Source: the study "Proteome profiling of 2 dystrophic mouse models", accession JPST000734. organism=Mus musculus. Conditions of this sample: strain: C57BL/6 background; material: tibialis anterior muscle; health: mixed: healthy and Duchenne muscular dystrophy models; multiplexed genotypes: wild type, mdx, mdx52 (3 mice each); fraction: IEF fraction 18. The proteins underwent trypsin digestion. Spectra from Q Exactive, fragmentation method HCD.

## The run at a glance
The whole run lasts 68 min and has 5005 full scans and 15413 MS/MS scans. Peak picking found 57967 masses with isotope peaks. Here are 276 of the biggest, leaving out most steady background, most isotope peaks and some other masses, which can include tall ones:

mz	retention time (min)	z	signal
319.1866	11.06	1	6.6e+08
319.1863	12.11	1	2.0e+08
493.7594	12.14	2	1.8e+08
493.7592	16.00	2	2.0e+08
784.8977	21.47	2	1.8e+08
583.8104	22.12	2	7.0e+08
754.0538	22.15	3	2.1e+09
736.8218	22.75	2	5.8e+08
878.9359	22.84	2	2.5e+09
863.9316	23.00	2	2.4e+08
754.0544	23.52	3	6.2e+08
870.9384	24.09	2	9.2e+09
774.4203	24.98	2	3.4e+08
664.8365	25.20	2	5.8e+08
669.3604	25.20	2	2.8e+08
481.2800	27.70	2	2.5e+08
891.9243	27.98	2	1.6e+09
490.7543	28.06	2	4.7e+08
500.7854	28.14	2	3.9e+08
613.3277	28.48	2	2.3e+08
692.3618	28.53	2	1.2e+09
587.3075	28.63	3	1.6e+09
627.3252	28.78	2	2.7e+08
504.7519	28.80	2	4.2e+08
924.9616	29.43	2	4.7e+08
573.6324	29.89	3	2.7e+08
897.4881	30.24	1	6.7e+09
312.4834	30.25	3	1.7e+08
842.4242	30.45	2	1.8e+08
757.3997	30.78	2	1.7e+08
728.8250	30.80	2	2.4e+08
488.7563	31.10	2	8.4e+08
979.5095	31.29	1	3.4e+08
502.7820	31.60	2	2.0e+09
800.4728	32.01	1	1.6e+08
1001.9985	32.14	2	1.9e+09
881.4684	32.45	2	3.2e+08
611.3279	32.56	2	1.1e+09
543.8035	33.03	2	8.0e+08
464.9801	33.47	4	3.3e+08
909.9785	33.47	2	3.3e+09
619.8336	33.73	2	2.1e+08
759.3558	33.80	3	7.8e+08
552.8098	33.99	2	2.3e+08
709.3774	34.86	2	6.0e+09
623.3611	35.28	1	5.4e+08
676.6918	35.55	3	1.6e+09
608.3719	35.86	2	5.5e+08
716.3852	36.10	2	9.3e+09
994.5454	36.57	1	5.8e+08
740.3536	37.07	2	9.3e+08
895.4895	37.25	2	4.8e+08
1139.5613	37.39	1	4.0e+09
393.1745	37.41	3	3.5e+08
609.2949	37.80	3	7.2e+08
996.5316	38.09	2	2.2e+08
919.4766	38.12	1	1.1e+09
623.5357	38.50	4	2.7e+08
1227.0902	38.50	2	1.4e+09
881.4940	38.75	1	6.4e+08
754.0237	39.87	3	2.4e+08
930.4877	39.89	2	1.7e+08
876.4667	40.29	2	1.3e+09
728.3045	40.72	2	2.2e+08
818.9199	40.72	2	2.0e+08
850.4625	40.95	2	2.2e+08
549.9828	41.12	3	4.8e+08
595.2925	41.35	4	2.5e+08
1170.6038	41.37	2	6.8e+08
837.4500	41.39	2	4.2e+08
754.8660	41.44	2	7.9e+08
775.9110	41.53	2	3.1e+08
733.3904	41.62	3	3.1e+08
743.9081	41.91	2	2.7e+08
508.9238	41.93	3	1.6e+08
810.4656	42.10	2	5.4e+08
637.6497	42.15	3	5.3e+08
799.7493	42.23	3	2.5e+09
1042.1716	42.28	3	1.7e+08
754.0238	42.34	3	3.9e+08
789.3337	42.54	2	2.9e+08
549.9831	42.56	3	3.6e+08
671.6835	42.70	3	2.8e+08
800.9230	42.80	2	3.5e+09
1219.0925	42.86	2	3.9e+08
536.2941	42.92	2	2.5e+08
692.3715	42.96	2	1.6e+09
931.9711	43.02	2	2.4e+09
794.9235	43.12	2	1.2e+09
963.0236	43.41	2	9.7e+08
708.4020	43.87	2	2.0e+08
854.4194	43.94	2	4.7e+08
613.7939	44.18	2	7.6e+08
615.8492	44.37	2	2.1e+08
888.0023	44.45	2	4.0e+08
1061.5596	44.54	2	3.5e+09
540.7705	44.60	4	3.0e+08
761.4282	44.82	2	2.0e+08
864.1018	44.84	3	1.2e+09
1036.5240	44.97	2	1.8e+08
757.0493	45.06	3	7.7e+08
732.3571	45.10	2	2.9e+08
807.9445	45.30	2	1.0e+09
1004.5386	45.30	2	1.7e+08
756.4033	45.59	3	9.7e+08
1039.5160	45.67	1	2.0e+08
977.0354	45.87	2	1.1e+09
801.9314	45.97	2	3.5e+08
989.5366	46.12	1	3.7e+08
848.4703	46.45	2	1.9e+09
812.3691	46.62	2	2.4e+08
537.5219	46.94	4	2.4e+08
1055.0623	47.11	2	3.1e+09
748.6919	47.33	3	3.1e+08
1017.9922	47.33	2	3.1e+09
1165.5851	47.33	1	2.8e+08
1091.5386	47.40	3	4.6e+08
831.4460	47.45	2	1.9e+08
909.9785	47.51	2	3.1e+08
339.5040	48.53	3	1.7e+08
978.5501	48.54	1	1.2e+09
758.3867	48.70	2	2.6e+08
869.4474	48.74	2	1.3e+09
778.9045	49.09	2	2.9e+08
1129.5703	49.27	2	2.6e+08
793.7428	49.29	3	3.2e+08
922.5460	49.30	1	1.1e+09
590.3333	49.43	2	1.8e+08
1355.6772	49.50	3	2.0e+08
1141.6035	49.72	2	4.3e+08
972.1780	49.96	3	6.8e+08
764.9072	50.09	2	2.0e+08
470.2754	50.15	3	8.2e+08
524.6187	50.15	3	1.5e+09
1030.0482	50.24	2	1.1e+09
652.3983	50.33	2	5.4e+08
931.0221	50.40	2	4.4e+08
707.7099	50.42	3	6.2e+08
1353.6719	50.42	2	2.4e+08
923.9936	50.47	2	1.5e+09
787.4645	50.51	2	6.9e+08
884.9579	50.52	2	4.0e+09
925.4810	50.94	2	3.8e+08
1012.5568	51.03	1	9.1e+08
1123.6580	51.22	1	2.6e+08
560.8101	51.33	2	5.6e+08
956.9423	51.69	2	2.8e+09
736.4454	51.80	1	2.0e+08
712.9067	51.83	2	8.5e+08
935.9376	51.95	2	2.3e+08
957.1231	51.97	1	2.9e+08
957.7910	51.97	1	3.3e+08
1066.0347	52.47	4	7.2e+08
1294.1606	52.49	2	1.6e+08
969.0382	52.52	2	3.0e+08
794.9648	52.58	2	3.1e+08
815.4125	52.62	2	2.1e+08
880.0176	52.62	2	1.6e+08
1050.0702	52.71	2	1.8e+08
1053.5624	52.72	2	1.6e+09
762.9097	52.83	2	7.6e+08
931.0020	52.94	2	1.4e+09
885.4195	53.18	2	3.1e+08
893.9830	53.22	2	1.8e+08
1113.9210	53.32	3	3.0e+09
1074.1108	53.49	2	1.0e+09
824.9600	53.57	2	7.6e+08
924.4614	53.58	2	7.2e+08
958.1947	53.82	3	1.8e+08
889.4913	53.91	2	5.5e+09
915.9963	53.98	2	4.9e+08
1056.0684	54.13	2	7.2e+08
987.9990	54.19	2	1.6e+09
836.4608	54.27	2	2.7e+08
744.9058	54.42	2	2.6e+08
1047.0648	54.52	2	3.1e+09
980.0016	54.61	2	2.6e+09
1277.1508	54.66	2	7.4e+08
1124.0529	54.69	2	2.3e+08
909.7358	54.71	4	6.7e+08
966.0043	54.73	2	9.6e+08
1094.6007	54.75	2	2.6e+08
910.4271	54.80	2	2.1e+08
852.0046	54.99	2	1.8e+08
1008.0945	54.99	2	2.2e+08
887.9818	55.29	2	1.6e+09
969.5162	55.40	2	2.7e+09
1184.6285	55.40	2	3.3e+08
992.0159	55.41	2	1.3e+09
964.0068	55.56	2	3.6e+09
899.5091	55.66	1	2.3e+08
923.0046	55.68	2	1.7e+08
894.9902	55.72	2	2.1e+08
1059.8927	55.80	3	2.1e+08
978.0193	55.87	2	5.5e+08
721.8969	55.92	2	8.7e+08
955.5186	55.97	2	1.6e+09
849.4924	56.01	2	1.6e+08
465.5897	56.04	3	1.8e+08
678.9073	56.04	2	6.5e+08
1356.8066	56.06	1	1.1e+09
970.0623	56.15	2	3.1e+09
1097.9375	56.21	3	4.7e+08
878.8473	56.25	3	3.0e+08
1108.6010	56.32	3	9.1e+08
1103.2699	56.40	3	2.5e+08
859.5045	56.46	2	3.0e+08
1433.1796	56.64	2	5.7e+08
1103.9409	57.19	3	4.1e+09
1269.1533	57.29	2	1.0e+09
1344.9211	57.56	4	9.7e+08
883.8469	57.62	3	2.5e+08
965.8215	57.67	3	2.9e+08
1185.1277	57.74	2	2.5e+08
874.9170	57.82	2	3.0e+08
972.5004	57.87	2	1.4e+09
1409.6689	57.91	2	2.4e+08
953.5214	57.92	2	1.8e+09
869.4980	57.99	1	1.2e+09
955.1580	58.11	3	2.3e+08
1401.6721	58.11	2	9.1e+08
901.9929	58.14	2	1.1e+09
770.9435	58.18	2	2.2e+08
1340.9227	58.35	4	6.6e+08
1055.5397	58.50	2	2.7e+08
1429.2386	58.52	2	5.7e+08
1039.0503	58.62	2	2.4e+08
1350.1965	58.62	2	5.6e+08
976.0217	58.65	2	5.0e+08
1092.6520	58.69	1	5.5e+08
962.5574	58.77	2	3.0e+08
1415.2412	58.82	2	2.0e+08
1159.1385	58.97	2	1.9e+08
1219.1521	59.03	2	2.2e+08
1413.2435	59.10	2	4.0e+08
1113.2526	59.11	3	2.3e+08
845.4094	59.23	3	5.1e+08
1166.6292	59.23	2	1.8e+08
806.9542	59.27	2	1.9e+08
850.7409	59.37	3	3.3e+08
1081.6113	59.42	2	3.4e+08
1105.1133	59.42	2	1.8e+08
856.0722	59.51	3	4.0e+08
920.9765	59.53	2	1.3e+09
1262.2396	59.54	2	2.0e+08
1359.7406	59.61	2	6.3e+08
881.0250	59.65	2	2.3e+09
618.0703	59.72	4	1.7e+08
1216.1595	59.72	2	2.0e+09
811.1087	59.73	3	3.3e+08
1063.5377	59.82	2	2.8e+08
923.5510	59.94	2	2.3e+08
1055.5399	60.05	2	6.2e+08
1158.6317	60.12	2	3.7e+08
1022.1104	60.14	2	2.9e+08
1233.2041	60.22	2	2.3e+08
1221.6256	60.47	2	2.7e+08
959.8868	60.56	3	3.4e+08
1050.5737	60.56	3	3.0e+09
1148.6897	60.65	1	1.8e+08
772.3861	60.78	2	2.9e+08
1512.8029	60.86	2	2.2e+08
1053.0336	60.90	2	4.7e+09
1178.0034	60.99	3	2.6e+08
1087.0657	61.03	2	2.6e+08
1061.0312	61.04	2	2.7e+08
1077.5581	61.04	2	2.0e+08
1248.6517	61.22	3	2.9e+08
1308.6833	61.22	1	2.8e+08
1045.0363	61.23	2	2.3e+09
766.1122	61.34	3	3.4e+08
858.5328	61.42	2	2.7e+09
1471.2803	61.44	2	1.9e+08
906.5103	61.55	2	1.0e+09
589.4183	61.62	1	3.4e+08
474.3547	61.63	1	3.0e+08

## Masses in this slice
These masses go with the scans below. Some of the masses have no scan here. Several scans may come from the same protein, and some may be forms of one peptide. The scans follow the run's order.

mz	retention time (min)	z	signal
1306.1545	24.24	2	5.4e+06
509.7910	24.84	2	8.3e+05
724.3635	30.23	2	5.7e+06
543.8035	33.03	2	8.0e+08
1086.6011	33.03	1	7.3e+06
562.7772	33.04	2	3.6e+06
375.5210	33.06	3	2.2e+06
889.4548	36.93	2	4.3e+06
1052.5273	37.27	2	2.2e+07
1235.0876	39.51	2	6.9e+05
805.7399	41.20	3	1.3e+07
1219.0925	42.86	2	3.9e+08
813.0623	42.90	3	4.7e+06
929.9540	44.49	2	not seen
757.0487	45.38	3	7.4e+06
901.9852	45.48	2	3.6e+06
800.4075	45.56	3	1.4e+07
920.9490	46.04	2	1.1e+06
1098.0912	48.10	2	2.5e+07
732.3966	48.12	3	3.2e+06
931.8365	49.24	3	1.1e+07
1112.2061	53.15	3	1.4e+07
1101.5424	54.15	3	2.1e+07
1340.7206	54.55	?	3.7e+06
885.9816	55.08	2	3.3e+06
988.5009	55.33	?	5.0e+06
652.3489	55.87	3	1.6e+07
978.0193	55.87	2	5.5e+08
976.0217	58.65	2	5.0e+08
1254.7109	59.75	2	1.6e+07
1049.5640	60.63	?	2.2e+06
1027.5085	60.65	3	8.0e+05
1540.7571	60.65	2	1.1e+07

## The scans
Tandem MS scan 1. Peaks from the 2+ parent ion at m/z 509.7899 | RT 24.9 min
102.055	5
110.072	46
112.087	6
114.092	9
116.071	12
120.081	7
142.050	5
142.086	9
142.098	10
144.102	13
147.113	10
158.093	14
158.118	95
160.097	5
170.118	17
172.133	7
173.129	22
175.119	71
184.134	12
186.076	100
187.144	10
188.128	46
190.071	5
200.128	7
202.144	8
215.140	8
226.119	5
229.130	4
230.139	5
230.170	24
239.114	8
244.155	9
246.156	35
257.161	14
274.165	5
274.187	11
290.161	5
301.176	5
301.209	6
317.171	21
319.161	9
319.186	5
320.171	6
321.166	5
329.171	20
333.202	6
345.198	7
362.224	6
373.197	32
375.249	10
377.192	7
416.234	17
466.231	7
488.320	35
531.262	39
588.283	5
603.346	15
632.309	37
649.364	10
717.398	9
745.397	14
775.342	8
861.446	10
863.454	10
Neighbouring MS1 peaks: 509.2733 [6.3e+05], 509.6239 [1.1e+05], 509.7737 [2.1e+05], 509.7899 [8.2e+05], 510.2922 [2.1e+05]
Explained peaks:
112.087 R-17 immonium
158.093 y1-17
175.119 y1
230.170 cleaved tag
257.161 y2-17
274.187 y2
301.209 b1
416.234 b2
488.320 y4
531.262 b3
603.346 y5
632.309 b4
717.398 a5
745.397 b5
Sequence: (tmt)-AN(deam)DTIVR, very high
Source protein: Titin (Ttn, A2ASS6)

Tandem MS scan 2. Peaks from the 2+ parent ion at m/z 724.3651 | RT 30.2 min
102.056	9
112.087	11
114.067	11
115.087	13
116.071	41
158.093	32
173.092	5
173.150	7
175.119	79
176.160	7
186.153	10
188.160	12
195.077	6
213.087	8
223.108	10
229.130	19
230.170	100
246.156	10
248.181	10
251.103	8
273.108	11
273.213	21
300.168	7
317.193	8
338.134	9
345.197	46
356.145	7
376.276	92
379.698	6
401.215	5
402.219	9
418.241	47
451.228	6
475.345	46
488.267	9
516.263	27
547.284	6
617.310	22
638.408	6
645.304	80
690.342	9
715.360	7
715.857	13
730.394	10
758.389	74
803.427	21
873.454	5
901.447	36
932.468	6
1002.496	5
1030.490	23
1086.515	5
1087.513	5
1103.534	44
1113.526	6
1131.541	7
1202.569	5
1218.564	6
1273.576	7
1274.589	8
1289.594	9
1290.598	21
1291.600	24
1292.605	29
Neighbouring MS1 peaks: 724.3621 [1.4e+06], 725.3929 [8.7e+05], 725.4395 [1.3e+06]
Explained peaks:
102.056 E immonium
112.087 R-17 immonium
158.093 y1-17
173.092 internal-TA
175.119 y1
229.130 y2-17
230.170 cleaved tag
246.156 y2
273.108 internal-E(me)E
300.168 y3-17
317.193 y3
345.197 b1
401.215 y4-17
402.219 b2
418.241 y4
488.267 a3
516.263 b3
547.284 y5
617.310 a4
645.304 b4
690.342 y6
715.360 precursor-18^2
715.857 precursor-17^2
730.394 a5
758.389 b5
803.427 y7
873.454 a6
901.447 b6
932.468 y8
1002.496 a7
1030.490 b7
1086.515 y10-17
1087.513 y10-17 isotope
1103.534 y10
1113.526 b8-18
1131.541 b8
1202.569 b9
Sequence: (tmt)-DGNELE(me)ETAAR, high
Source protein: Titin (Ttn, A2ASS6)

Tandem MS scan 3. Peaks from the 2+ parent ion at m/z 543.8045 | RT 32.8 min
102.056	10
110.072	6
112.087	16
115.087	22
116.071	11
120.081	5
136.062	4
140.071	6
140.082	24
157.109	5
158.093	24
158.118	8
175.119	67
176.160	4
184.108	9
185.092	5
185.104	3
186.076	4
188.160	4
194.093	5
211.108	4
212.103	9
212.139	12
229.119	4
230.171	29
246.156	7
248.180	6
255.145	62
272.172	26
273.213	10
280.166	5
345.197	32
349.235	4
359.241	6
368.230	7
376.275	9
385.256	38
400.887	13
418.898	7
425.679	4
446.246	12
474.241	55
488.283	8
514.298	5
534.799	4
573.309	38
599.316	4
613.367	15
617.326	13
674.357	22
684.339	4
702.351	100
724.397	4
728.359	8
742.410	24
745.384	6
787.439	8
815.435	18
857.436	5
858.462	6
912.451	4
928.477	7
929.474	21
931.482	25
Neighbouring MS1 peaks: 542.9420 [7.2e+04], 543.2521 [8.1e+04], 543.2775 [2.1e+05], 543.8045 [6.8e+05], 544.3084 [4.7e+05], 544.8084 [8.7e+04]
Explained peaks:
102.056 E immonium
112.087 R-17 immonium
157.109 y1-18
158.093 y1-17
175.119 y1
211.108 internal-EV-18
229.119 internal-EV
230.171 cleaved tag
255.145 y2-17
272.172 y2
345.197 b1
368.230 y3-17
385.256 y3
446.246 a2
474.241 b2
514.298 y4
534.799 precursor-18^2
573.309 b3
613.367 y5
674.357 a4
684.339 b4-18
702.351 b4
724.397 y6-18
742.410 y6
787.439 a5
815.435 b5
Sequence: (tmt)-DEVELPR, very high
Source protein: Titin (Ttn, A2ASS6)

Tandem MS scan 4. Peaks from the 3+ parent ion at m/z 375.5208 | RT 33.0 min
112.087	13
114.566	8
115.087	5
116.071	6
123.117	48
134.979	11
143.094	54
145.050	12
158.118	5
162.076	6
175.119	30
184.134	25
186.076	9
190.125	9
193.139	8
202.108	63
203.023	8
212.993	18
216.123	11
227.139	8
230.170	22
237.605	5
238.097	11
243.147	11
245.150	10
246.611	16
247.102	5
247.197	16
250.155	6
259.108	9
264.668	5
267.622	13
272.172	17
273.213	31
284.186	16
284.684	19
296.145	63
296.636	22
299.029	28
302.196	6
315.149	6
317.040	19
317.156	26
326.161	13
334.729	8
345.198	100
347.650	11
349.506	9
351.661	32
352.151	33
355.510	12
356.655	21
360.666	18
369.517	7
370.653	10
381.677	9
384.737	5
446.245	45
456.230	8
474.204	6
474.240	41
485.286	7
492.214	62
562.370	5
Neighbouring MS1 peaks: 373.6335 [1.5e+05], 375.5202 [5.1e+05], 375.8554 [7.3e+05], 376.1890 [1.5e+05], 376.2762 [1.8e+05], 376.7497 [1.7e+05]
Against scan 3, this peptide measures about 37.95 Da heavier. The peaks in common include that scan's b1, b2, y1 and y2.
Explained peaks:
112.087 R-17 immonium
175.119 y1
230.170 cleaved tag
267.622 y4-18^2
272.172 y2
317.156 y5-18^2
326.161 y5^2
345.198 b1
369.517 precursor-18^3
381.677 y6-18^2
446.245 a2
456.230 b2-18
474.240 b2
Sequence: (tmt)-DEVELPR with a calcium ion in place of two protons (+37.947 Da) (unlocalised), high
Source protein: Titin (Ttn, A2ASS6)

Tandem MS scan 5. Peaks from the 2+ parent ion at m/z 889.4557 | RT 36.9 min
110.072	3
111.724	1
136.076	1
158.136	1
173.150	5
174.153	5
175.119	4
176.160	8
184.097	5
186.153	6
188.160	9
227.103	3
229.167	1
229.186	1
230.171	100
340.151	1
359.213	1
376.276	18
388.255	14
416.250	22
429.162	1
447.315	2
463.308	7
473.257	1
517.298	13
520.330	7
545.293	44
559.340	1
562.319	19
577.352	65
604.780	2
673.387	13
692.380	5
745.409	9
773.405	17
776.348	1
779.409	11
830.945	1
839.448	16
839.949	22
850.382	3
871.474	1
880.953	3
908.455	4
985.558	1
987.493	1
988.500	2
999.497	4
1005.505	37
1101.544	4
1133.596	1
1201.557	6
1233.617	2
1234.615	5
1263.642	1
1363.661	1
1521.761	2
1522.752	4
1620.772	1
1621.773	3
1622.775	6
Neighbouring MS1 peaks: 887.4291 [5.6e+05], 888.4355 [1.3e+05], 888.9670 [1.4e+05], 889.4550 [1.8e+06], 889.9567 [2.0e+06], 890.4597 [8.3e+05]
Explained peaks:
227.103 internal-PE
230.171 cleaved tag
376.276 y1
388.255 a1
416.250 b1
429.162 internal-PESD
463.308 y2
517.298 a2
520.330 y3
545.293 b2
559.340 y4-18
577.352 y4
692.380 y5
745.409 a3
773.405 b3
779.409 y6
908.455 y7
987.493 y8-18
999.497 b5
1005.505 y8
1201.557 b7
1233.617 y9
Sequence: (tmt)-WEK(succ)PESDGGSK(tmt), high
Source protein: Titin (Ttn, A2ASS6)

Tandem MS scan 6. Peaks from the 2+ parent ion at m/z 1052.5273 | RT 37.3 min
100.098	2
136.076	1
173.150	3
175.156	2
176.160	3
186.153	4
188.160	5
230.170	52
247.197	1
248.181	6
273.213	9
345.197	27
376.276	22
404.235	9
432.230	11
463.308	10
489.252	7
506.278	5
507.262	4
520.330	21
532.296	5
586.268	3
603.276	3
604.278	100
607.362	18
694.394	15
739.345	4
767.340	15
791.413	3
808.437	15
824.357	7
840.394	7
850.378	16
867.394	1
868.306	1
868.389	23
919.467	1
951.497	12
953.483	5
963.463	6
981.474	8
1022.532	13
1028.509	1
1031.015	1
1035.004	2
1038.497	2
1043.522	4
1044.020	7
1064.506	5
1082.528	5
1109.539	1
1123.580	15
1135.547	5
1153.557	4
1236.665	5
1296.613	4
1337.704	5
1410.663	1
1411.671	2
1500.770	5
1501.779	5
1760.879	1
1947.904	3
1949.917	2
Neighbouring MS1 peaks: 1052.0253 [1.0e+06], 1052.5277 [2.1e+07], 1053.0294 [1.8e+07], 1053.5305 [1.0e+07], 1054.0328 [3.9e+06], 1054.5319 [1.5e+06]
Explained peaks:
136.076 Y immonium
230.170 cleaved tag
345.197 b1
376.276 y1
404.235 a2
432.230 b2
463.308 y2
489.252 b3
520.330 y3
586.268 b4-18
604.278 b4
607.362 y4
694.394 y5
739.345 a5
767.340 b5
791.413 y6-17
808.437 y6
840.394 a6
850.378 b6-18
868.389 b6
951.497 y7
953.483 a7
963.463 b7-18
981.474 b7
1022.532 y8
1043.522 precursor-18^2
1044.020 precursor-17^2
1064.506 b8-18
1082.528 b8
1123.580 y9
1135.547 b9-18
1153.557 b9
1236.665 y10
1296.613 b10
1337.704 y11
1410.663 b11
1411.671 b11 isotope
1500.770 y12
1501.779 y12 isotope
Sequence: (tmt)-DSGDYTITAE(me)NSSGSK(tmt), high
Source protein: Titin (Ttn, A2ASS6)

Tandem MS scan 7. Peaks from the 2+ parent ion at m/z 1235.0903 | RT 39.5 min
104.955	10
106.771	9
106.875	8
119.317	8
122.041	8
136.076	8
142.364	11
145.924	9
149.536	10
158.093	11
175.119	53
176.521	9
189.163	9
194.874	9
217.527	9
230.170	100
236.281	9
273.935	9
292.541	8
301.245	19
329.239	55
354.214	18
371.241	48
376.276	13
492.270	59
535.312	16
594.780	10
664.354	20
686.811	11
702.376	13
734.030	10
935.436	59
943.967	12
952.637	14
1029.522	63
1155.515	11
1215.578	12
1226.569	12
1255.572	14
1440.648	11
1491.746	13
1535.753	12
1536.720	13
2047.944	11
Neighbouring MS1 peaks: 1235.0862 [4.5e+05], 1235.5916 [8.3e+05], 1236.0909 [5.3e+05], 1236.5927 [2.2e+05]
Explained peaks:
136.076 Y immonium
158.093 y1-17
175.119 y1
230.170 cleaved tag
301.245 a1
329.239 b1
354.214 y3-17
371.241 y3
492.270 b2
535.312 a3
702.376 y6
935.436 b6
1029.522 y9
1155.515 b8
1215.578 y11
1226.569 precursor-17^2
1440.648 b11
Sequence: (tmt)-VM(diox)AENEYGVGEPTETTEPVR, low
Source protein: Titin (Ttn, A2ASS6), if the peptide is right

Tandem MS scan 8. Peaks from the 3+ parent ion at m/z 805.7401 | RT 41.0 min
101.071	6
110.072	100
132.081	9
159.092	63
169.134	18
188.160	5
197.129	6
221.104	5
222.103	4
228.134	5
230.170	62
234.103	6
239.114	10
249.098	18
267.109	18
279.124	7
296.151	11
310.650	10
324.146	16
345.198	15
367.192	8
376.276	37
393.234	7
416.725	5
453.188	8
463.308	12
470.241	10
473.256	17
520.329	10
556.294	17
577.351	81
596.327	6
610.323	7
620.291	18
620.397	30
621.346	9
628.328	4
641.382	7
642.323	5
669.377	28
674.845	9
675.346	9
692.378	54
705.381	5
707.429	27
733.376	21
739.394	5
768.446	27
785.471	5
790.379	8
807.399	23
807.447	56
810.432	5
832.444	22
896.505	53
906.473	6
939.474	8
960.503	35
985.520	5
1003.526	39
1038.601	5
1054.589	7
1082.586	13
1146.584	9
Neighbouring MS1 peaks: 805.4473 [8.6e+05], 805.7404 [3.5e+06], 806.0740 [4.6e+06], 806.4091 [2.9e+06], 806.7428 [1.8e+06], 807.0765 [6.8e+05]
Explained peaks:
101.071 Q immonium
110.072 H immonium
159.092 W immonium
169.134 internal-PV-28
197.129 internal-PV
228.134 internal-VQ
230.170 cleaved tag
239.114 internal-HE-28
249.098 internal-HE-18
267.109 internal-HE
296.151 internal-WH-28
324.146 internal-WH
345.198 b1
376.276 y1
453.188 internal-WHE
463.308 y2
473.256 b2
520.329 y3
556.294 b3-64
577.351 y4
620.291 b3
642.323 b8^2
669.377 b4-64
675.346 y5-17
692.378 y5
705.381 a4
733.376 b4
768.446 b5-64
790.379 y6-17
807.399 y6
832.444 b5
896.505 b6-64
906.473 y7
960.503 b6
985.520 y8-18
1003.526 y8
1082.586 b7-64
1146.584 b7
Sequence: (tmt)-DQM(ox)LVQWHEPVN(deam)DGGSK(tmt), very high
Source protein: Titin (Ttn, A2ASS6)

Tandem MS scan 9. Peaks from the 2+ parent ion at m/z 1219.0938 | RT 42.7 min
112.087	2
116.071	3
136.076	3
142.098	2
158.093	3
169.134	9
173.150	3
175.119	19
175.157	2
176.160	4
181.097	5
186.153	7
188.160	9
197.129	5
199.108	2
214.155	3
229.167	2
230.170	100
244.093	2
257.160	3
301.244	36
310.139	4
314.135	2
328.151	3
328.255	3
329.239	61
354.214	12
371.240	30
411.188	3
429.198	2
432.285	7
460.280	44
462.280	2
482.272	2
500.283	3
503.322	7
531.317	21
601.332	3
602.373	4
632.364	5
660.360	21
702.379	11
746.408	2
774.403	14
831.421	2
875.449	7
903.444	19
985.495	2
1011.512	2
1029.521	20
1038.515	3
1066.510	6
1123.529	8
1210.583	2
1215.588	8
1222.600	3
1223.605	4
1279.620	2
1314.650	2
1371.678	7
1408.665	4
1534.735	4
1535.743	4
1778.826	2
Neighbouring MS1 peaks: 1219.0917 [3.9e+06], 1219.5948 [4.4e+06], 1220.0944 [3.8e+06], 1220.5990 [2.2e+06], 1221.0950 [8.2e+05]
Explained peaks:
112.087 R-17 immonium
136.076 Y immonium
158.093 y1-17
169.134 internal-PV-28
175.119 y1
181.097 internal-PT-18
197.129 internal-PV
199.108 internal-PT
230.170 cleaved tag
244.093 internal-EN
257.160 y2-17
301.244 a1
310.139 internal-EPT-18
328.151 internal-EPT
329.239 b1
354.214 y3-17
371.240 y3
429.198 internal-PTET
432.285 a2
460.280 b2
482.272 y4-18
500.283 y4
503.322 a3
531.317 b3
601.332 y5
632.364 a4
660.360 b4
702.379 y6
746.408 a5
774.403 b5
831.421 y7
875.449 a6
903.444 b6
1011.512 y9-18
1029.521 y9
1038.515 a7
1066.510 b7
1123.529 b8
1210.583 precursor-17^2
1215.588 y11
1222.600 b9
1223.605 b9 isotope
1279.620 b10
1314.650 y12
1371.678 y13
1408.665 b11
1534.735 y14
1535.743 y14 isotope
Sequence: (tmt)-VMAENEYGVGEPTETTEPVR, very high
Source protein: Titin (Ttn, A2ASS6)

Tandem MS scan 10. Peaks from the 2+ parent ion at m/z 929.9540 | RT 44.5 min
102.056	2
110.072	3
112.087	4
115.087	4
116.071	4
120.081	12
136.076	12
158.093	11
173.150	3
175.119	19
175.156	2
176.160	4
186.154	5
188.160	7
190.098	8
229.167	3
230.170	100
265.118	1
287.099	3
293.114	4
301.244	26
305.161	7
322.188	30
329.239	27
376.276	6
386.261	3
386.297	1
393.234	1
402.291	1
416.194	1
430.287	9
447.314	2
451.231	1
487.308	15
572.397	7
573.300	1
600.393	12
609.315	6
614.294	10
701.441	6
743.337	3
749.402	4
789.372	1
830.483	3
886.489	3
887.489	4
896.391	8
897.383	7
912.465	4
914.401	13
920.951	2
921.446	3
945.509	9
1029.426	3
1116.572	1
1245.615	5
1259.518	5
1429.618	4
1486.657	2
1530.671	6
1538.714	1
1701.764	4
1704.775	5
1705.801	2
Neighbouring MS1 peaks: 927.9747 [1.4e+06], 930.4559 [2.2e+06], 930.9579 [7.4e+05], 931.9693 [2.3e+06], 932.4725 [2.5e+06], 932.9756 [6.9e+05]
Explained peaks:
102.056 E immonium
110.072 H immonium
112.087 R-17 immonium
120.081 F immonium
136.076 Y immonium
158.093 y1-17
175.119 y1
230.170 cleaved tag
265.118 internal-YE-28
293.114 internal-YE
301.244 a1
305.161 y2-17
322.188 y2
329.239 b1
402.291 a2
430.287 b2
451.231 y3
487.308 b3
572.397 a4
600.393 b4
614.294 y4
920.951 precursor-18^2
921.446 precursor-17^2
1245.615 b9
1259.518 y9
1429.618 y11
1530.671 y12
Sequence: (tmt)-VTGLLENHNYEFR with a calcium ion in place of two protons (+37.947 Da) (unlocalised), high
Source protein: Titin (Ttn, A2ASS6)

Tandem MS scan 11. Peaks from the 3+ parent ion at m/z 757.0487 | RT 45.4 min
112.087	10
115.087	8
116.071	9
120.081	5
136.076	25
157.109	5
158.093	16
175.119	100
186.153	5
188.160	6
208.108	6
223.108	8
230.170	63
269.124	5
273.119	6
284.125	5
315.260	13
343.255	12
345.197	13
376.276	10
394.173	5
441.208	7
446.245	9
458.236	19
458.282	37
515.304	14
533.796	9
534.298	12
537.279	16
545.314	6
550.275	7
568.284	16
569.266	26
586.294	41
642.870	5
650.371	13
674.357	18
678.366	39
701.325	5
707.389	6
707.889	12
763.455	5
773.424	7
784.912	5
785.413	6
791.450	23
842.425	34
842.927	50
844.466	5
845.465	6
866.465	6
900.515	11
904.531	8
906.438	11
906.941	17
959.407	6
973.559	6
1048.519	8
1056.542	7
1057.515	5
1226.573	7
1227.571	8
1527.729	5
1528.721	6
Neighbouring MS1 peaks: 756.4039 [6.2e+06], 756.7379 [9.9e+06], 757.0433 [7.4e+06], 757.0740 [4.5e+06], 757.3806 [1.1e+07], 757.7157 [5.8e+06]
Explained peaks:
112.087 R-17 immonium
136.076 Y immonium
157.109 y1-18
158.093 y1-17
175.119 y1
230.170 cleaved tag
273.119 y2-17
284.125 internal-PAD
315.260 a1
343.255 b1
441.208 y4-17
458.236 y4
458.282 b2
515.304 b3
568.284 y5-18
569.266 y5-17
586.294 y5
650.371 a4
678.366 b4
701.325 y6
763.455 a5
784.912 b11^2
785.413 b11^2 isotope
791.450 b5
842.425 b12^2
842.927 b12^2 isotope
904.531 b6
959.407 y8
973.559 b7-18
Sequence: (tmt)-IDGYIISYREEDQPADR, very high
Source protein: Titin (Ttn, A2ASS6)

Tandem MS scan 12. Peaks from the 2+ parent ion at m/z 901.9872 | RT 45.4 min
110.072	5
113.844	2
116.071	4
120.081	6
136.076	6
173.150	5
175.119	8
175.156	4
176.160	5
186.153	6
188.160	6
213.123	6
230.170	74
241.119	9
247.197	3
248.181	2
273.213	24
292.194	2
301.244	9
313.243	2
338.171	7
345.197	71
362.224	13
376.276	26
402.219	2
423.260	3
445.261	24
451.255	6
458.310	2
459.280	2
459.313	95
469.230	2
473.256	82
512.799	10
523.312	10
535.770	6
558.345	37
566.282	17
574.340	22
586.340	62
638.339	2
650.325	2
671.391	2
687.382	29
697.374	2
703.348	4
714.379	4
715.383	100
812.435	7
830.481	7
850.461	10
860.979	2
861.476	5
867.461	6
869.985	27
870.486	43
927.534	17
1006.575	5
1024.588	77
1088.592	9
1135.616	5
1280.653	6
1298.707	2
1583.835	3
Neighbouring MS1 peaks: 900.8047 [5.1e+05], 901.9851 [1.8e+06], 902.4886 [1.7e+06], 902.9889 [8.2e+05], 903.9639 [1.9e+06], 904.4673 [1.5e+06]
Explained peaks:
213.123 internal-PE(me)-28
230.170 cleaved tag
241.119 internal-PE(me)
338.171 internal-PPE(me)
345.197 b1
376.276 y1
445.261 a2
451.255 internal-PPE(me)I
459.313 y2-64
469.230 internal-PE(me)ID
473.256 b2
523.312 y2
558.345 a3
566.282 internal-PPE(me)ID
574.340 y3-64
586.340 b3
638.339 y3
697.374 b4-18
715.383 b4
812.435 b5
830.481 y5-64
869.985 precursor-64^2
870.486 precursor-64^2 isotope
927.534 y6-64
1024.588 y7-64
1088.592 y7
1280.653 b9
Sequence: (tmt)-DQLEPPE(me)IDM(ox)K(tmt), high
Source protein: Titin (Ttn, A2ASS6)

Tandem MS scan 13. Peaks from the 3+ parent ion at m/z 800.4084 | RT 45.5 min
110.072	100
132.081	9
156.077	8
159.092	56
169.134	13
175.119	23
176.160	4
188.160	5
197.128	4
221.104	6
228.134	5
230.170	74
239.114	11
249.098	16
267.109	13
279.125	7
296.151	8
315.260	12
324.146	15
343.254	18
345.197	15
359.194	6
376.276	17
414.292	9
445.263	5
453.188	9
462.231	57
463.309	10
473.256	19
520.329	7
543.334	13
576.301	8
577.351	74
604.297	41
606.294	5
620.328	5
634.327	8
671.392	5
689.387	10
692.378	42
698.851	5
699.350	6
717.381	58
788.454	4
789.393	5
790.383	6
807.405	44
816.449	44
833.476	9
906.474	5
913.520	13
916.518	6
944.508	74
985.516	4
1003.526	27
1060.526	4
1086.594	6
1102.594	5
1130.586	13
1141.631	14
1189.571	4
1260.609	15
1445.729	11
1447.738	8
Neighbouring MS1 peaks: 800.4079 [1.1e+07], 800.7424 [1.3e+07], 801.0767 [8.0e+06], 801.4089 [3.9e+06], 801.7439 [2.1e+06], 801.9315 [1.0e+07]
Compared with scan 8, the neutral mass is about 16.00 Da lighter. Recurring here: scan 8's y1, y2, y3, y4, y5, y6, y7 and y8. Moved by the same mass: that scan's b3 to 604.297, b4 to 717.381, b5 to 816.449, b6 to 944.508, b7 to 1130.586.
Explained peaks:
110.072 H immonium
159.092 W immonium
169.134 internal-PV-28
197.128 internal-PV
228.134 internal-VQ
230.170 cleaved tag
239.114 internal-HE-28
249.098 internal-HE-18
267.109 internal-HE
296.151 internal-WH-28
324.146 internal-WH
345.197 b1
376.276 y1
445.263 a2
453.188 internal-WHE
463.309 y2
473.256 b2
520.329 y3
576.301 a3
577.351 y4
604.297 b3
634.327 b8^2
689.387 a4
692.378 y5
698.851 b9^2
699.350 b9^2 isotope
717.381 b4
788.454 a5
789.393 y6-18
790.383 y6-17
807.405 y6
816.449 b5
906.474 y7
916.518 a6
944.508 b6
985.516 y8-18
1003.526 y8
1102.594 a7
1130.586 b7
Sequence: (tmt)-DQMLVQWHEPVN(deam)DGGSK(tmt), very high
Source protein: Titin (Ttn, A2ASS6)

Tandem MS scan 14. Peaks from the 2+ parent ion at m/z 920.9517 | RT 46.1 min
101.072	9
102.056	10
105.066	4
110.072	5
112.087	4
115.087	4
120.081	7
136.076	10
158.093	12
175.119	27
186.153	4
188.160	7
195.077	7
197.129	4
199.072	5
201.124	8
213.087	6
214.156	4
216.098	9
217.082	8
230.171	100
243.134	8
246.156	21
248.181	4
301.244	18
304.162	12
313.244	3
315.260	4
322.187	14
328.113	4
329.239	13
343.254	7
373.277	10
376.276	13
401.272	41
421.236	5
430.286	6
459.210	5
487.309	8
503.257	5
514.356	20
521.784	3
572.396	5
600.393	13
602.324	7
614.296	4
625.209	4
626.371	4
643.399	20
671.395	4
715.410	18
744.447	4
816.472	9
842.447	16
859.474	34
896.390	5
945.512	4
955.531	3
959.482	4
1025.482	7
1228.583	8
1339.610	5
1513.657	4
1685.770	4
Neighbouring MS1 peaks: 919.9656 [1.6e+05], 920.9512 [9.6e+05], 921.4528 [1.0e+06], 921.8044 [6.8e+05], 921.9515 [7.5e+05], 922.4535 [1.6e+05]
Explained peaks:
102.056 E immonium
110.072 H immonium
112.087 R-17 immonium
120.081 F immonium
136.076 Y immonium
158.093 y1-17
175.119 y1
230.171 cleaved tag
301.244 a1
322.187 y2
329.239 b1
430.286 b2
459.210 internal-LTED
487.309 b3
572.396 a4
600.393 b4
614.296 y4
896.390 y6
945.512 b7
Sequence: (tmt)-VTGLTEDH(ox)EYEFR, moderate
Source protein: Titin (Ttn, A2ASS6), if the peptide is right

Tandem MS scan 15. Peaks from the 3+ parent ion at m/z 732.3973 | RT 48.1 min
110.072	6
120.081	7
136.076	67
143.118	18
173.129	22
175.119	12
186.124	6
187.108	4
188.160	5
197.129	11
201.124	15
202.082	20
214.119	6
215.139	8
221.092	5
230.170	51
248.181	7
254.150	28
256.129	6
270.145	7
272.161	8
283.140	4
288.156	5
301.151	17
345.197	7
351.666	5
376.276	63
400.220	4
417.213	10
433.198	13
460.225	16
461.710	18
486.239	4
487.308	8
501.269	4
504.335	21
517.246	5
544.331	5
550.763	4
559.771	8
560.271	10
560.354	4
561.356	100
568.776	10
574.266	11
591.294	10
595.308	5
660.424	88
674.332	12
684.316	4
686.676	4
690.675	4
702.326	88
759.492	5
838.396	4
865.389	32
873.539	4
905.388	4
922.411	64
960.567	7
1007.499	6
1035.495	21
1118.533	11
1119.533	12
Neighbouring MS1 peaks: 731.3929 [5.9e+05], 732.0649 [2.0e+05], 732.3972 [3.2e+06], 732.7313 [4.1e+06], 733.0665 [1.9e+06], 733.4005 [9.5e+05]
Explained peaks:
136.076 Y immonium
173.129 internal-TV-28
186.124 internal-NV-28
187.108 internal-VS
197.129 internal-IT-18
201.124 internal-TV
202.082 internal-SN
214.119 internal-NV
215.139 internal-IT
221.092 internal-YG
230.170 cleaved tag
254.150 internal-GIT-18
270.145 internal-TVS-18
272.161 internal-GIT
283.140 internal-VSN-18
288.156 internal-TVS
301.151 internal-VSN
345.197 b1
376.276 y1
400.220 internal-VSNV
460.225 b2
487.308 y2-17
504.335 y2
517.246 b3
544.331 y3-17
561.356 y3
574.266 b4
660.424 y4
674.332 a5
684.316 b5-18
702.326 b5
759.492 y5
865.389 b6
873.539 y6
905.388 b7-17
922.411 b7
960.567 y7
1007.499 a8
1035.495 b8
1118.533 b9-18
1119.533 b9-18 isotope
Sequence: (tmt)-DDGGQYGITVSNVVGQK(tmt), very high
Source protein: Titin (Ttn, A2ASS6)

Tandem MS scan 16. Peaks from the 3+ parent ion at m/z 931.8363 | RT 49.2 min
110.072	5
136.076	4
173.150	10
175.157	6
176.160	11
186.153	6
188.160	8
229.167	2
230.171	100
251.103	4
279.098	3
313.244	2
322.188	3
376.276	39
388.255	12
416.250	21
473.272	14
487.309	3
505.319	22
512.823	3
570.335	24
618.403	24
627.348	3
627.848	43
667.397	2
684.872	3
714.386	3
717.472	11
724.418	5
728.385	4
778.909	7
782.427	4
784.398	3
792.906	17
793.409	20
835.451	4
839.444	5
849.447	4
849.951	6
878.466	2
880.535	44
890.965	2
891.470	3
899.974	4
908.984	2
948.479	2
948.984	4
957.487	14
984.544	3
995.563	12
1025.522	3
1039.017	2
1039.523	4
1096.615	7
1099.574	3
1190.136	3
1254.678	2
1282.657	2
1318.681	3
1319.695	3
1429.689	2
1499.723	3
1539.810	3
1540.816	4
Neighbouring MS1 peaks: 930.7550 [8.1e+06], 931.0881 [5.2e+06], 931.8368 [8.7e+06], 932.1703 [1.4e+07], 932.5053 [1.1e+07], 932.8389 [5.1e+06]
Explained peaks:
136.076 Y immonium
230.171 cleaved tag
251.103 internal-N(deam)Y-28
279.098 internal-N(deam)Y
376.276 y1
388.255 a1
416.250 b1
473.272 b2
487.309 y2-18
505.319 y2
512.823 b5^2
570.335 b6^2
618.403 y3
627.848 b7^2
667.397 internal-PPK(tmt)D
684.872 b9^2
717.472 y4
728.385 b10^2
782.427 internal-PPK(tmt)DD
784.398 b11-17^2
792.906 b11^2
793.409 b11^2 isotope
839.444 internal-PPK(tmt)DDG
849.447 b12^2
849.951 b12^2 isotope
880.535 y5
890.965 b13-18^2
891.470 b13-18^2 isotope
899.974 b13^2
948.479 b14-18^2
948.984 b14-18^2 isotope
957.487 b14^2
995.563 y6
1039.017 b15^2
1039.523 b15^2 isotope
1096.615 y7
1539.810 y12
1540.816 y12 isotope
Sequence: (tmt)-WGPPK(tmt)DDGGSEITN(deam)YVLEK(tmt), very high
Source protein: Titin (Ttn, A2ASS6)

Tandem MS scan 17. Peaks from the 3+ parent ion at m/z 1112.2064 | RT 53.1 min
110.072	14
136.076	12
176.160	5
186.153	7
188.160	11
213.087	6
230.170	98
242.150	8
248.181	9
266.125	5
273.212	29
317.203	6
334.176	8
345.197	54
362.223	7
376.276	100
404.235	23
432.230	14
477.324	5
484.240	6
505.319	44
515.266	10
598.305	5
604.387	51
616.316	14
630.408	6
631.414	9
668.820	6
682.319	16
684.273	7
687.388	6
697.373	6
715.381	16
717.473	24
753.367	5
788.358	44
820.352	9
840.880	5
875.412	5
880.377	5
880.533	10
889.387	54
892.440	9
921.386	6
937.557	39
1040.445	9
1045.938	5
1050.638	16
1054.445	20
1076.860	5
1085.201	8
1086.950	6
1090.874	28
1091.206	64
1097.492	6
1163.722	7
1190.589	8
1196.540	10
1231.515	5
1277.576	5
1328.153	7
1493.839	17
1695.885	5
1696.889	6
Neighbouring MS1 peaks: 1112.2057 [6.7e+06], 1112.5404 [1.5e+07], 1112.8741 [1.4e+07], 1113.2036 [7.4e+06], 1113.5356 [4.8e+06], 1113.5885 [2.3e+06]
Explained peaks:
136.076 Y immonium
213.087 internal-PD
230.170 cleaved tag
317.203 a1
334.176 internal-IGY
345.197 b1
376.276 y1
404.235 a2
432.230 b2
505.319 y2
515.266 b3-64
604.387 y3
616.316 b4-64
715.381 b5-64
717.473 y4
820.352 b11^2
875.412 b6-64
880.533 y5
921.386 b13^2
937.557 y6
1050.638 y7
1090.874 precursor-64^3
1091.206 precursor-64^3 isotope
1163.722 y8
1328.153 y21^2
1493.839 y12
1695.885 y14
1696.889 y14 isotope
Sequence: (tmt)-DSM(ox)TVC(cam)W(diox)NRPDSDGGSEIIGYIVEK(tmt), moderate
Source protein: Titin (Ttn, A2ASS6), if the peptide is right

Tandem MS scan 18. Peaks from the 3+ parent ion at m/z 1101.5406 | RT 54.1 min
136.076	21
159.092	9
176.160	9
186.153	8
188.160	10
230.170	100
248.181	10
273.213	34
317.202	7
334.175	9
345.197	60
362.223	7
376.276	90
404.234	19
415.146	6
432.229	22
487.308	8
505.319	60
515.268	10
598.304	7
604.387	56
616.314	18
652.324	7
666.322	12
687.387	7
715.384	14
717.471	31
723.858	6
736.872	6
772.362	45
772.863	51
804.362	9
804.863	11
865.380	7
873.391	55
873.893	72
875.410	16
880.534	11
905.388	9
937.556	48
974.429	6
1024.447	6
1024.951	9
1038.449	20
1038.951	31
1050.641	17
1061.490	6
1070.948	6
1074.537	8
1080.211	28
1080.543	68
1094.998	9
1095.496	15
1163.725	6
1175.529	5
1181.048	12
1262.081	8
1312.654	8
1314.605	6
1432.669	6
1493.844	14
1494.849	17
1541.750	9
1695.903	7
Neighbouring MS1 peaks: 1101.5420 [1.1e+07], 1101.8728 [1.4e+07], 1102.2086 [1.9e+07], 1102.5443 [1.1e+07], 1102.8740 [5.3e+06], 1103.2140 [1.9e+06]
Explained peaks:
136.076 Y immonium
159.092 W immonium
230.170 cleaved tag
317.202 a1
334.175 internal-IGY
345.197 b1
376.276 y1
404.234 a2
415.146 internal-PDSD
432.229 b2
487.308 y2-18
505.319 y2
515.268 b3-64
604.387 y3
616.314 b4-64
715.384 b5-64
717.471 y4
804.362 b11^2
804.863 b11^2 isotope
875.410 b6-64
880.534 y5
905.388 b13^2
937.556 y6
1050.641 y7
1061.490 b7-64
1080.211 precursor-64^3
1080.543 precursor-64^3 isotope
1163.725 y8
1175.529 b8-64
1493.844 y12
1494.849 y12 isotope
1695.903 y14
Sequence: (tmt)-DSM(ox)TVC(cam)WNRPDSDGGSEIIGYIVEK(tmt), very high
Source protein: Titin (Ttn, A2ASS6)

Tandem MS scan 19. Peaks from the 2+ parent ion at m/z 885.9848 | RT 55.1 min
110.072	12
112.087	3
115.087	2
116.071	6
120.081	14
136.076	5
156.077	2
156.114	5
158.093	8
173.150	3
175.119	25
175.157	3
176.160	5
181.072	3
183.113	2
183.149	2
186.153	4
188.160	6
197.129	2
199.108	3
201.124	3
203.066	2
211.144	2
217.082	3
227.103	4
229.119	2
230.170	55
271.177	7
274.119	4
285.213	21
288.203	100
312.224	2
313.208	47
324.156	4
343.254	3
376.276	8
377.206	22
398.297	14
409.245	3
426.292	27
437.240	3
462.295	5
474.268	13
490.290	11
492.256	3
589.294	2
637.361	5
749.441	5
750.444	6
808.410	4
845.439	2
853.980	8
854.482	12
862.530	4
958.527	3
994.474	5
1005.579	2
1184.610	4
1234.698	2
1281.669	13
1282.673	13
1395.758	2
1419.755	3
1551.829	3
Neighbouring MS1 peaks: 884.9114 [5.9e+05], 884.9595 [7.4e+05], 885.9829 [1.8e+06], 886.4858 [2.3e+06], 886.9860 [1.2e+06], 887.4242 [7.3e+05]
Explained peaks:
112.087 R-17 immonium
158.093 y1-17
175.119 y1
230.170 cleaved tag
271.177 y2-17
288.203 y2
324.156 internal-PPE
377.206 b1
426.292 b2-64
437.240 internal-LPPE
462.295 a2
474.268 y4
490.290 b2
589.294 y5
749.441 b5-64
845.439 y7
853.980 precursor-64^2
854.482 precursor-64^2 isotope
862.530 b6-64
958.527 y8
1005.579 b7-64
1184.610 y10
1281.669 y11
1282.673 y11 isotope
1419.755 b11-64
Sequence: (tmt)-M(ox)LPPEIE(me)LDADLR, high
Source protein: Titin (Ttn, A2ASS6)

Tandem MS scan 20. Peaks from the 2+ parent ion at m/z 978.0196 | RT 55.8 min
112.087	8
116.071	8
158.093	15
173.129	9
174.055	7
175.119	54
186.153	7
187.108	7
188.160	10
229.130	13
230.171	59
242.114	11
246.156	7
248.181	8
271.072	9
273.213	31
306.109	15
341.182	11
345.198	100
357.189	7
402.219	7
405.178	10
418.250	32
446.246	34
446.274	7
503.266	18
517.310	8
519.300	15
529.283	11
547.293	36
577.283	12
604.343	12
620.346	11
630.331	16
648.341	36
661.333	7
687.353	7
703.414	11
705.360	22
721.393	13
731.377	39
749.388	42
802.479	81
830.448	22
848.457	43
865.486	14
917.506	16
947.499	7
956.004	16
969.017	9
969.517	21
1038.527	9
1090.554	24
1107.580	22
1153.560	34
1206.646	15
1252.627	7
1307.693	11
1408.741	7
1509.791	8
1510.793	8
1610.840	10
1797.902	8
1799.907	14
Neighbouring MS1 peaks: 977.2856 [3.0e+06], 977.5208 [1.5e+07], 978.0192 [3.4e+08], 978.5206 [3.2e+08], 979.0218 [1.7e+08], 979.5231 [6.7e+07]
Explained peaks:
112.087 R-17 immonium
158.093 y1-17
175.119 y1
187.108 internal-VS
229.130 y2-17
230.171 cleaved tag
246.156 y2
306.109 internal-W(kyn)D
345.198 b1
405.178 internal-VW(kyn)D
418.250 a2
446.246 b2
446.274 y4
517.310 y5
519.300 a3
529.283 b3-18
547.293 b3
604.343 y6
620.346 a4
630.331 b4-18
648.341 b4
703.414 y7
721.393 a5
731.377 b5-18
749.388 b5
802.479 y8
830.448 b6-18
848.457 b6
917.506 y9
969.017 precursor-18^2
1038.527 b7
1090.554 y10-17
1107.580 y10
1153.560 b8
1206.646 y11
1252.627 b9
1307.693 y12
1408.741 y13
Sequence: (tmt)-DTTTTVW(kyn)DVVSATVAR, high
Source protein: Titin (Ttn, A2ASS6)

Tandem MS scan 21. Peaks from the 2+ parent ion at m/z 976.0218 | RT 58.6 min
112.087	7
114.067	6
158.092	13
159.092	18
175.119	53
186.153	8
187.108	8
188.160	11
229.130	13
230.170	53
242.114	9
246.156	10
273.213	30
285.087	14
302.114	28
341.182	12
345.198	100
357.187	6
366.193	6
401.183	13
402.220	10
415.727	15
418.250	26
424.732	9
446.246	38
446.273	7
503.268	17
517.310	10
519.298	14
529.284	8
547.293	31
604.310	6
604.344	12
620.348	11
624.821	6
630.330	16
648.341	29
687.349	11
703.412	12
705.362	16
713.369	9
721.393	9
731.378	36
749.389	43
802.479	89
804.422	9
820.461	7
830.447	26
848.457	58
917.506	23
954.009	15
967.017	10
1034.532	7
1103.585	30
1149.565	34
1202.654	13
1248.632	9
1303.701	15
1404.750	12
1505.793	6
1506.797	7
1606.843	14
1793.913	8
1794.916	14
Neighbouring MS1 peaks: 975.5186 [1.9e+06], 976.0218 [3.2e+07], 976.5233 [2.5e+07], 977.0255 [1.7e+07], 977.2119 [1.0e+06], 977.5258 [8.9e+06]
Compared with scan 20, the neutral mass is about 4.00 Da lighter. Recurring here: scan 20's y1, y2, y4, y5, y6, y7, y8 and y9. Moved by the same mass: scan 20's b7 to 1034.532, b8 to 1149.565, b9 to 1248.632, y10 to 1103.585, y11 to 1202.654.
Explained peaks:
112.087 R-17 immonium
158.092 y1-17
159.092 W immonium
175.119 y1
187.108 internal-VS
229.130 y2-17
230.170 cleaved tag
246.156 y2
302.114 internal-WD
345.198 b1
401.183 internal-VWD
418.250 a2
446.246 b2
446.273 y4
517.310 y5
519.298 a3
529.284 b3-18
547.293 b3
604.344 y6
620.348 a4
630.330 b4-18
648.341 b4
703.412 y7
721.393 a5
731.378 b5-18
749.389 b5
802.479 y8
820.461 a6
830.447 b6-18
848.457 b6
917.506 y9
967.017 precursor-18^2
1034.532 b7
1103.585 y10
1149.565 b8
1202.654 y11
1248.632 b9
1303.701 y12
1404.750 y13
Sequence: (tmt)-DTTTTVWDVVSATVAR, very high
Source protein: Titin (Ttn, A2ASS6)

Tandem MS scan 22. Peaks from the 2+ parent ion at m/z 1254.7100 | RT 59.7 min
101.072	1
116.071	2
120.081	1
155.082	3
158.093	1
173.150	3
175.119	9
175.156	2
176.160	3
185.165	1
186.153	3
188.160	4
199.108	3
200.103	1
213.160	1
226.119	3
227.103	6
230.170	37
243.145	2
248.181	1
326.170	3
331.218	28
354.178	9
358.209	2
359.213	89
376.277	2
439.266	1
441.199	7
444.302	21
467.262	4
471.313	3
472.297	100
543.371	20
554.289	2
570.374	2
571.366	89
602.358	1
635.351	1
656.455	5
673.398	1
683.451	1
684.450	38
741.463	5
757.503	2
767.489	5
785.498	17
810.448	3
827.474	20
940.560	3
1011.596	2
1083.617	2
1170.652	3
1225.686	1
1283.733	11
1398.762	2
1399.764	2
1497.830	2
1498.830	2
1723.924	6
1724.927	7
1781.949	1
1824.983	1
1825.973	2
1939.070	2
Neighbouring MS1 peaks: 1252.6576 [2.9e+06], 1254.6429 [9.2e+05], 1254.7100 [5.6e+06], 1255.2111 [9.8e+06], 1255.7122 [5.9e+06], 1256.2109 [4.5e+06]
Explained peaks:
101.072 Q immonium
155.082 internal-PG
158.093 y1-17
175.119 y1
185.165 internal-LV-28
199.108 internal-TP
200.103 internal-AQ
213.160 internal-LV
226.119 internal-PGA
227.103 internal-PE
230.170 cleaved tag
326.170 internal-PEV
331.218 a1
354.178 internal-PGAQ
359.213 b1
441.199 internal-PEVD
444.302 a2
467.262 internal-PGAQI
472.297 b2
543.371 a3
571.366 b3
602.358 y5
656.455 a4
673.398 y6
684.450 b4
757.503 a5
767.489 b5-18
785.498 b5
810.448 y8-17
827.474 y8
940.560 y9
1011.596 b7
1083.617 y10
1170.652 y11
1225.686 b9
1283.733 y12
1398.762 y13
1399.764 y13 isotope
1497.830 y14
1498.830 y14 isotope
1723.924 y16
1724.927 y16 isotope
1824.983 y17
1825.973 y17 isotope
Sequence: (tmt)-ELVITPEVDLSE(me)IPGAQISVR, high
Source protein: Titin (Ttn, A2ASS6)

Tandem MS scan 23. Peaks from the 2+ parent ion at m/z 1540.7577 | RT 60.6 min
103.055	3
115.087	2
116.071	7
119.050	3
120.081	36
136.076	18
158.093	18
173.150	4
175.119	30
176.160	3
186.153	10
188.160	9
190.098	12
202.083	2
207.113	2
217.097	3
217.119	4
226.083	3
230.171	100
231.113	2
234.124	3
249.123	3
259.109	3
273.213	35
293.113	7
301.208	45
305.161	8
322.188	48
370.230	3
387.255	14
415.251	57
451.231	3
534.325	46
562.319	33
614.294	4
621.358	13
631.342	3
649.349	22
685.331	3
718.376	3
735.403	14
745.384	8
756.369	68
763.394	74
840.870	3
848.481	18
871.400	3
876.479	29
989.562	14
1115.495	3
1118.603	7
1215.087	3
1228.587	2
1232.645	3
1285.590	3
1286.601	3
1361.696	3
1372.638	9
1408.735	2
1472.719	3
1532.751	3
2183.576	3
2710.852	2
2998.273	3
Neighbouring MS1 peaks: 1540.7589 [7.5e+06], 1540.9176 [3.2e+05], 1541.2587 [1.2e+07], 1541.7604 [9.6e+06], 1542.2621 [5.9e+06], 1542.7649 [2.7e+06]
Explained peaks:
120.081 F immonium
136.076 Y immonium
158.093 y1-17
175.119 y1
202.083 internal-SN
230.171 cleaved tag
231.113 internal-FT-18
249.123 internal-FT
273.213 a1
293.113 internal-YE
301.208 b1
305.161 y2-17
322.188 y2
387.255 a2
415.251 b2
451.231 y3
534.325 a3
562.319 b3
614.294 y4
621.358 a4
631.342 b4-18
649.349 b4
685.331 y5
735.403 a5
745.384 b5-18
756.369 y6
763.394 b5
848.481 a6
871.400 y7
876.479 b6
989.562 b7
1115.495 y9
1118.603 b8
1228.587 y10
1232.645 b9
1361.696 b10
1372.638 y12
Sequence: (tmt)-ANFSNILENEFTVSGLTE(me)DAAYEFR, high
Source protein: Titin (Ttn, A2ASS6)

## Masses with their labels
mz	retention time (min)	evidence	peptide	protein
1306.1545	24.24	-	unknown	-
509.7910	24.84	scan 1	(tmt)-AN(deam)DTIVR	Ttn
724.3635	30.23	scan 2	(tmt)-DGNELE(me)ETAAR	Ttn
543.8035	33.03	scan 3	(tmt)-DEVELPR	Ttn
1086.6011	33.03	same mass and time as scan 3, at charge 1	(tmt)-DEVELPR	Ttn
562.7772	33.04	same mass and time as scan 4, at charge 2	(tmt)-DEVELPR + a calcium ion in place of two protons (+37.947 Da) (site open)	Ttn
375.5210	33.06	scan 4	(tmt)-DEVELPR with a calcium ion in place of two protons (+37.947 Da); the site is not settled	Ttn
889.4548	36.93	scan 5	(tmt)-WEK(succ)PESDGGSK(tmt)	Ttn
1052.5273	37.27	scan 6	(tmt)-DSGDYTITAE(me)NSSGSK(tmt)	Ttn
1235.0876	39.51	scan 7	(tmt)-VM(diox)AENEYGVGEPTETTEPVR (only a guess)	Ttn, if the peptide is right
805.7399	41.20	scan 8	(tmt)-DQM(ox)LVQWHEPVN(deam)DGGSK(tmt)	Ttn
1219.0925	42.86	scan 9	(tmt)-VMAENEYGVGEPTETTEPVR	Ttn
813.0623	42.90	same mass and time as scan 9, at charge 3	(tmt)-VMAENEYGVGEPTETTEPVR	Ttn
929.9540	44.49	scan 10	(tmt)-VTGLLENHNYEFR + a calcium ion in place of two protons (+37.947 Da) (site open)	Ttn
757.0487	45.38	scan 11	(tmt)-IDGYIISYREEDQPADR	Ttn
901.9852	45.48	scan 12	(tmt)-DQLEPPE(me)IDM(ox)K(tmt)	Ttn
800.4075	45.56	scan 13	(tmt)-DQMLVQWHEPVN(deam)DGGSK(tmt)	Ttn
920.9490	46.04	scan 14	(tmt)-VTGLTEDH(ox)EYEFR (uncertain)	Ttn, if the peptide is right
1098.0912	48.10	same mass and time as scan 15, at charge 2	(tmt)-DDGGQYGITVSNVVGQK(tmt)	Ttn
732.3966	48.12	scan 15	(tmt)-DDGGQYGITVSNVVGQK(tmt)	Ttn
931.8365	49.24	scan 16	(tmt)-WGPPK(tmt)DDGGSEITN(deam)YVLEK(tmt)	Ttn
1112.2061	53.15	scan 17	(tmt)-DSM(ox)TVC(cam)W(diox)NRPDSDGGSEIIGYIVEK(tmt) (uncertain)	Ttn, if the peptide is right
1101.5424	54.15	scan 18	(tmt)-DSM(ox)TVC(cam)WNRPDSDGGSEIIGYIVEK(tmt)	Ttn
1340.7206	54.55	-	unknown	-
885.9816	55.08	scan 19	(tmt)-M(ox)LPPEIE(me)LDADLR	Ttn
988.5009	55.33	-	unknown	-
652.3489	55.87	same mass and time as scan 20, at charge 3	(tmt)-DTTTTVW(kyn)DVVSATVAR	Ttn
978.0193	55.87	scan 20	(tmt)-DTTTTVW(kyn)DVVSATVAR	Ttn
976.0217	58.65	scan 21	(tmt)-DTTTTVWDVVSATVAR	Ttn
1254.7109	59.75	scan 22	(tmt)-ELVITPEVDLSE(me)IPGAQISVR	Ttn
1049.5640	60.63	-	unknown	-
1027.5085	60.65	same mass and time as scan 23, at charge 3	(tmt)-ANFSNILENEFTVSGLTE(me)DAAYEFR	Ttn
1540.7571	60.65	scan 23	(tmt)-ANFSNILENEFTVSGLTE(me)DAAYEFR	Ttn

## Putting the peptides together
- Scans 1, 2, 3, 4, 5, 6, 8, 9, 10, 11, 12, 13, 15, 16, 18, 19, 20, 21, 22 and 23: 17 peptides of Titin (Ttn, A2ASS6). These scans cover residues 20619-20635, 20930-20936, 21151-21166, 21886-21904, 22730-22749, 23195-23219, 23644-23656, 24587-24599, 25084-25100, 25153-25168, 25407-25413, 25622-25646, 26308-26324, 26533-26543, 27105-27115, 28258-28268 and 29345-29365 of its 35213 residues. Scans 7, 14 and 17 may belong here too.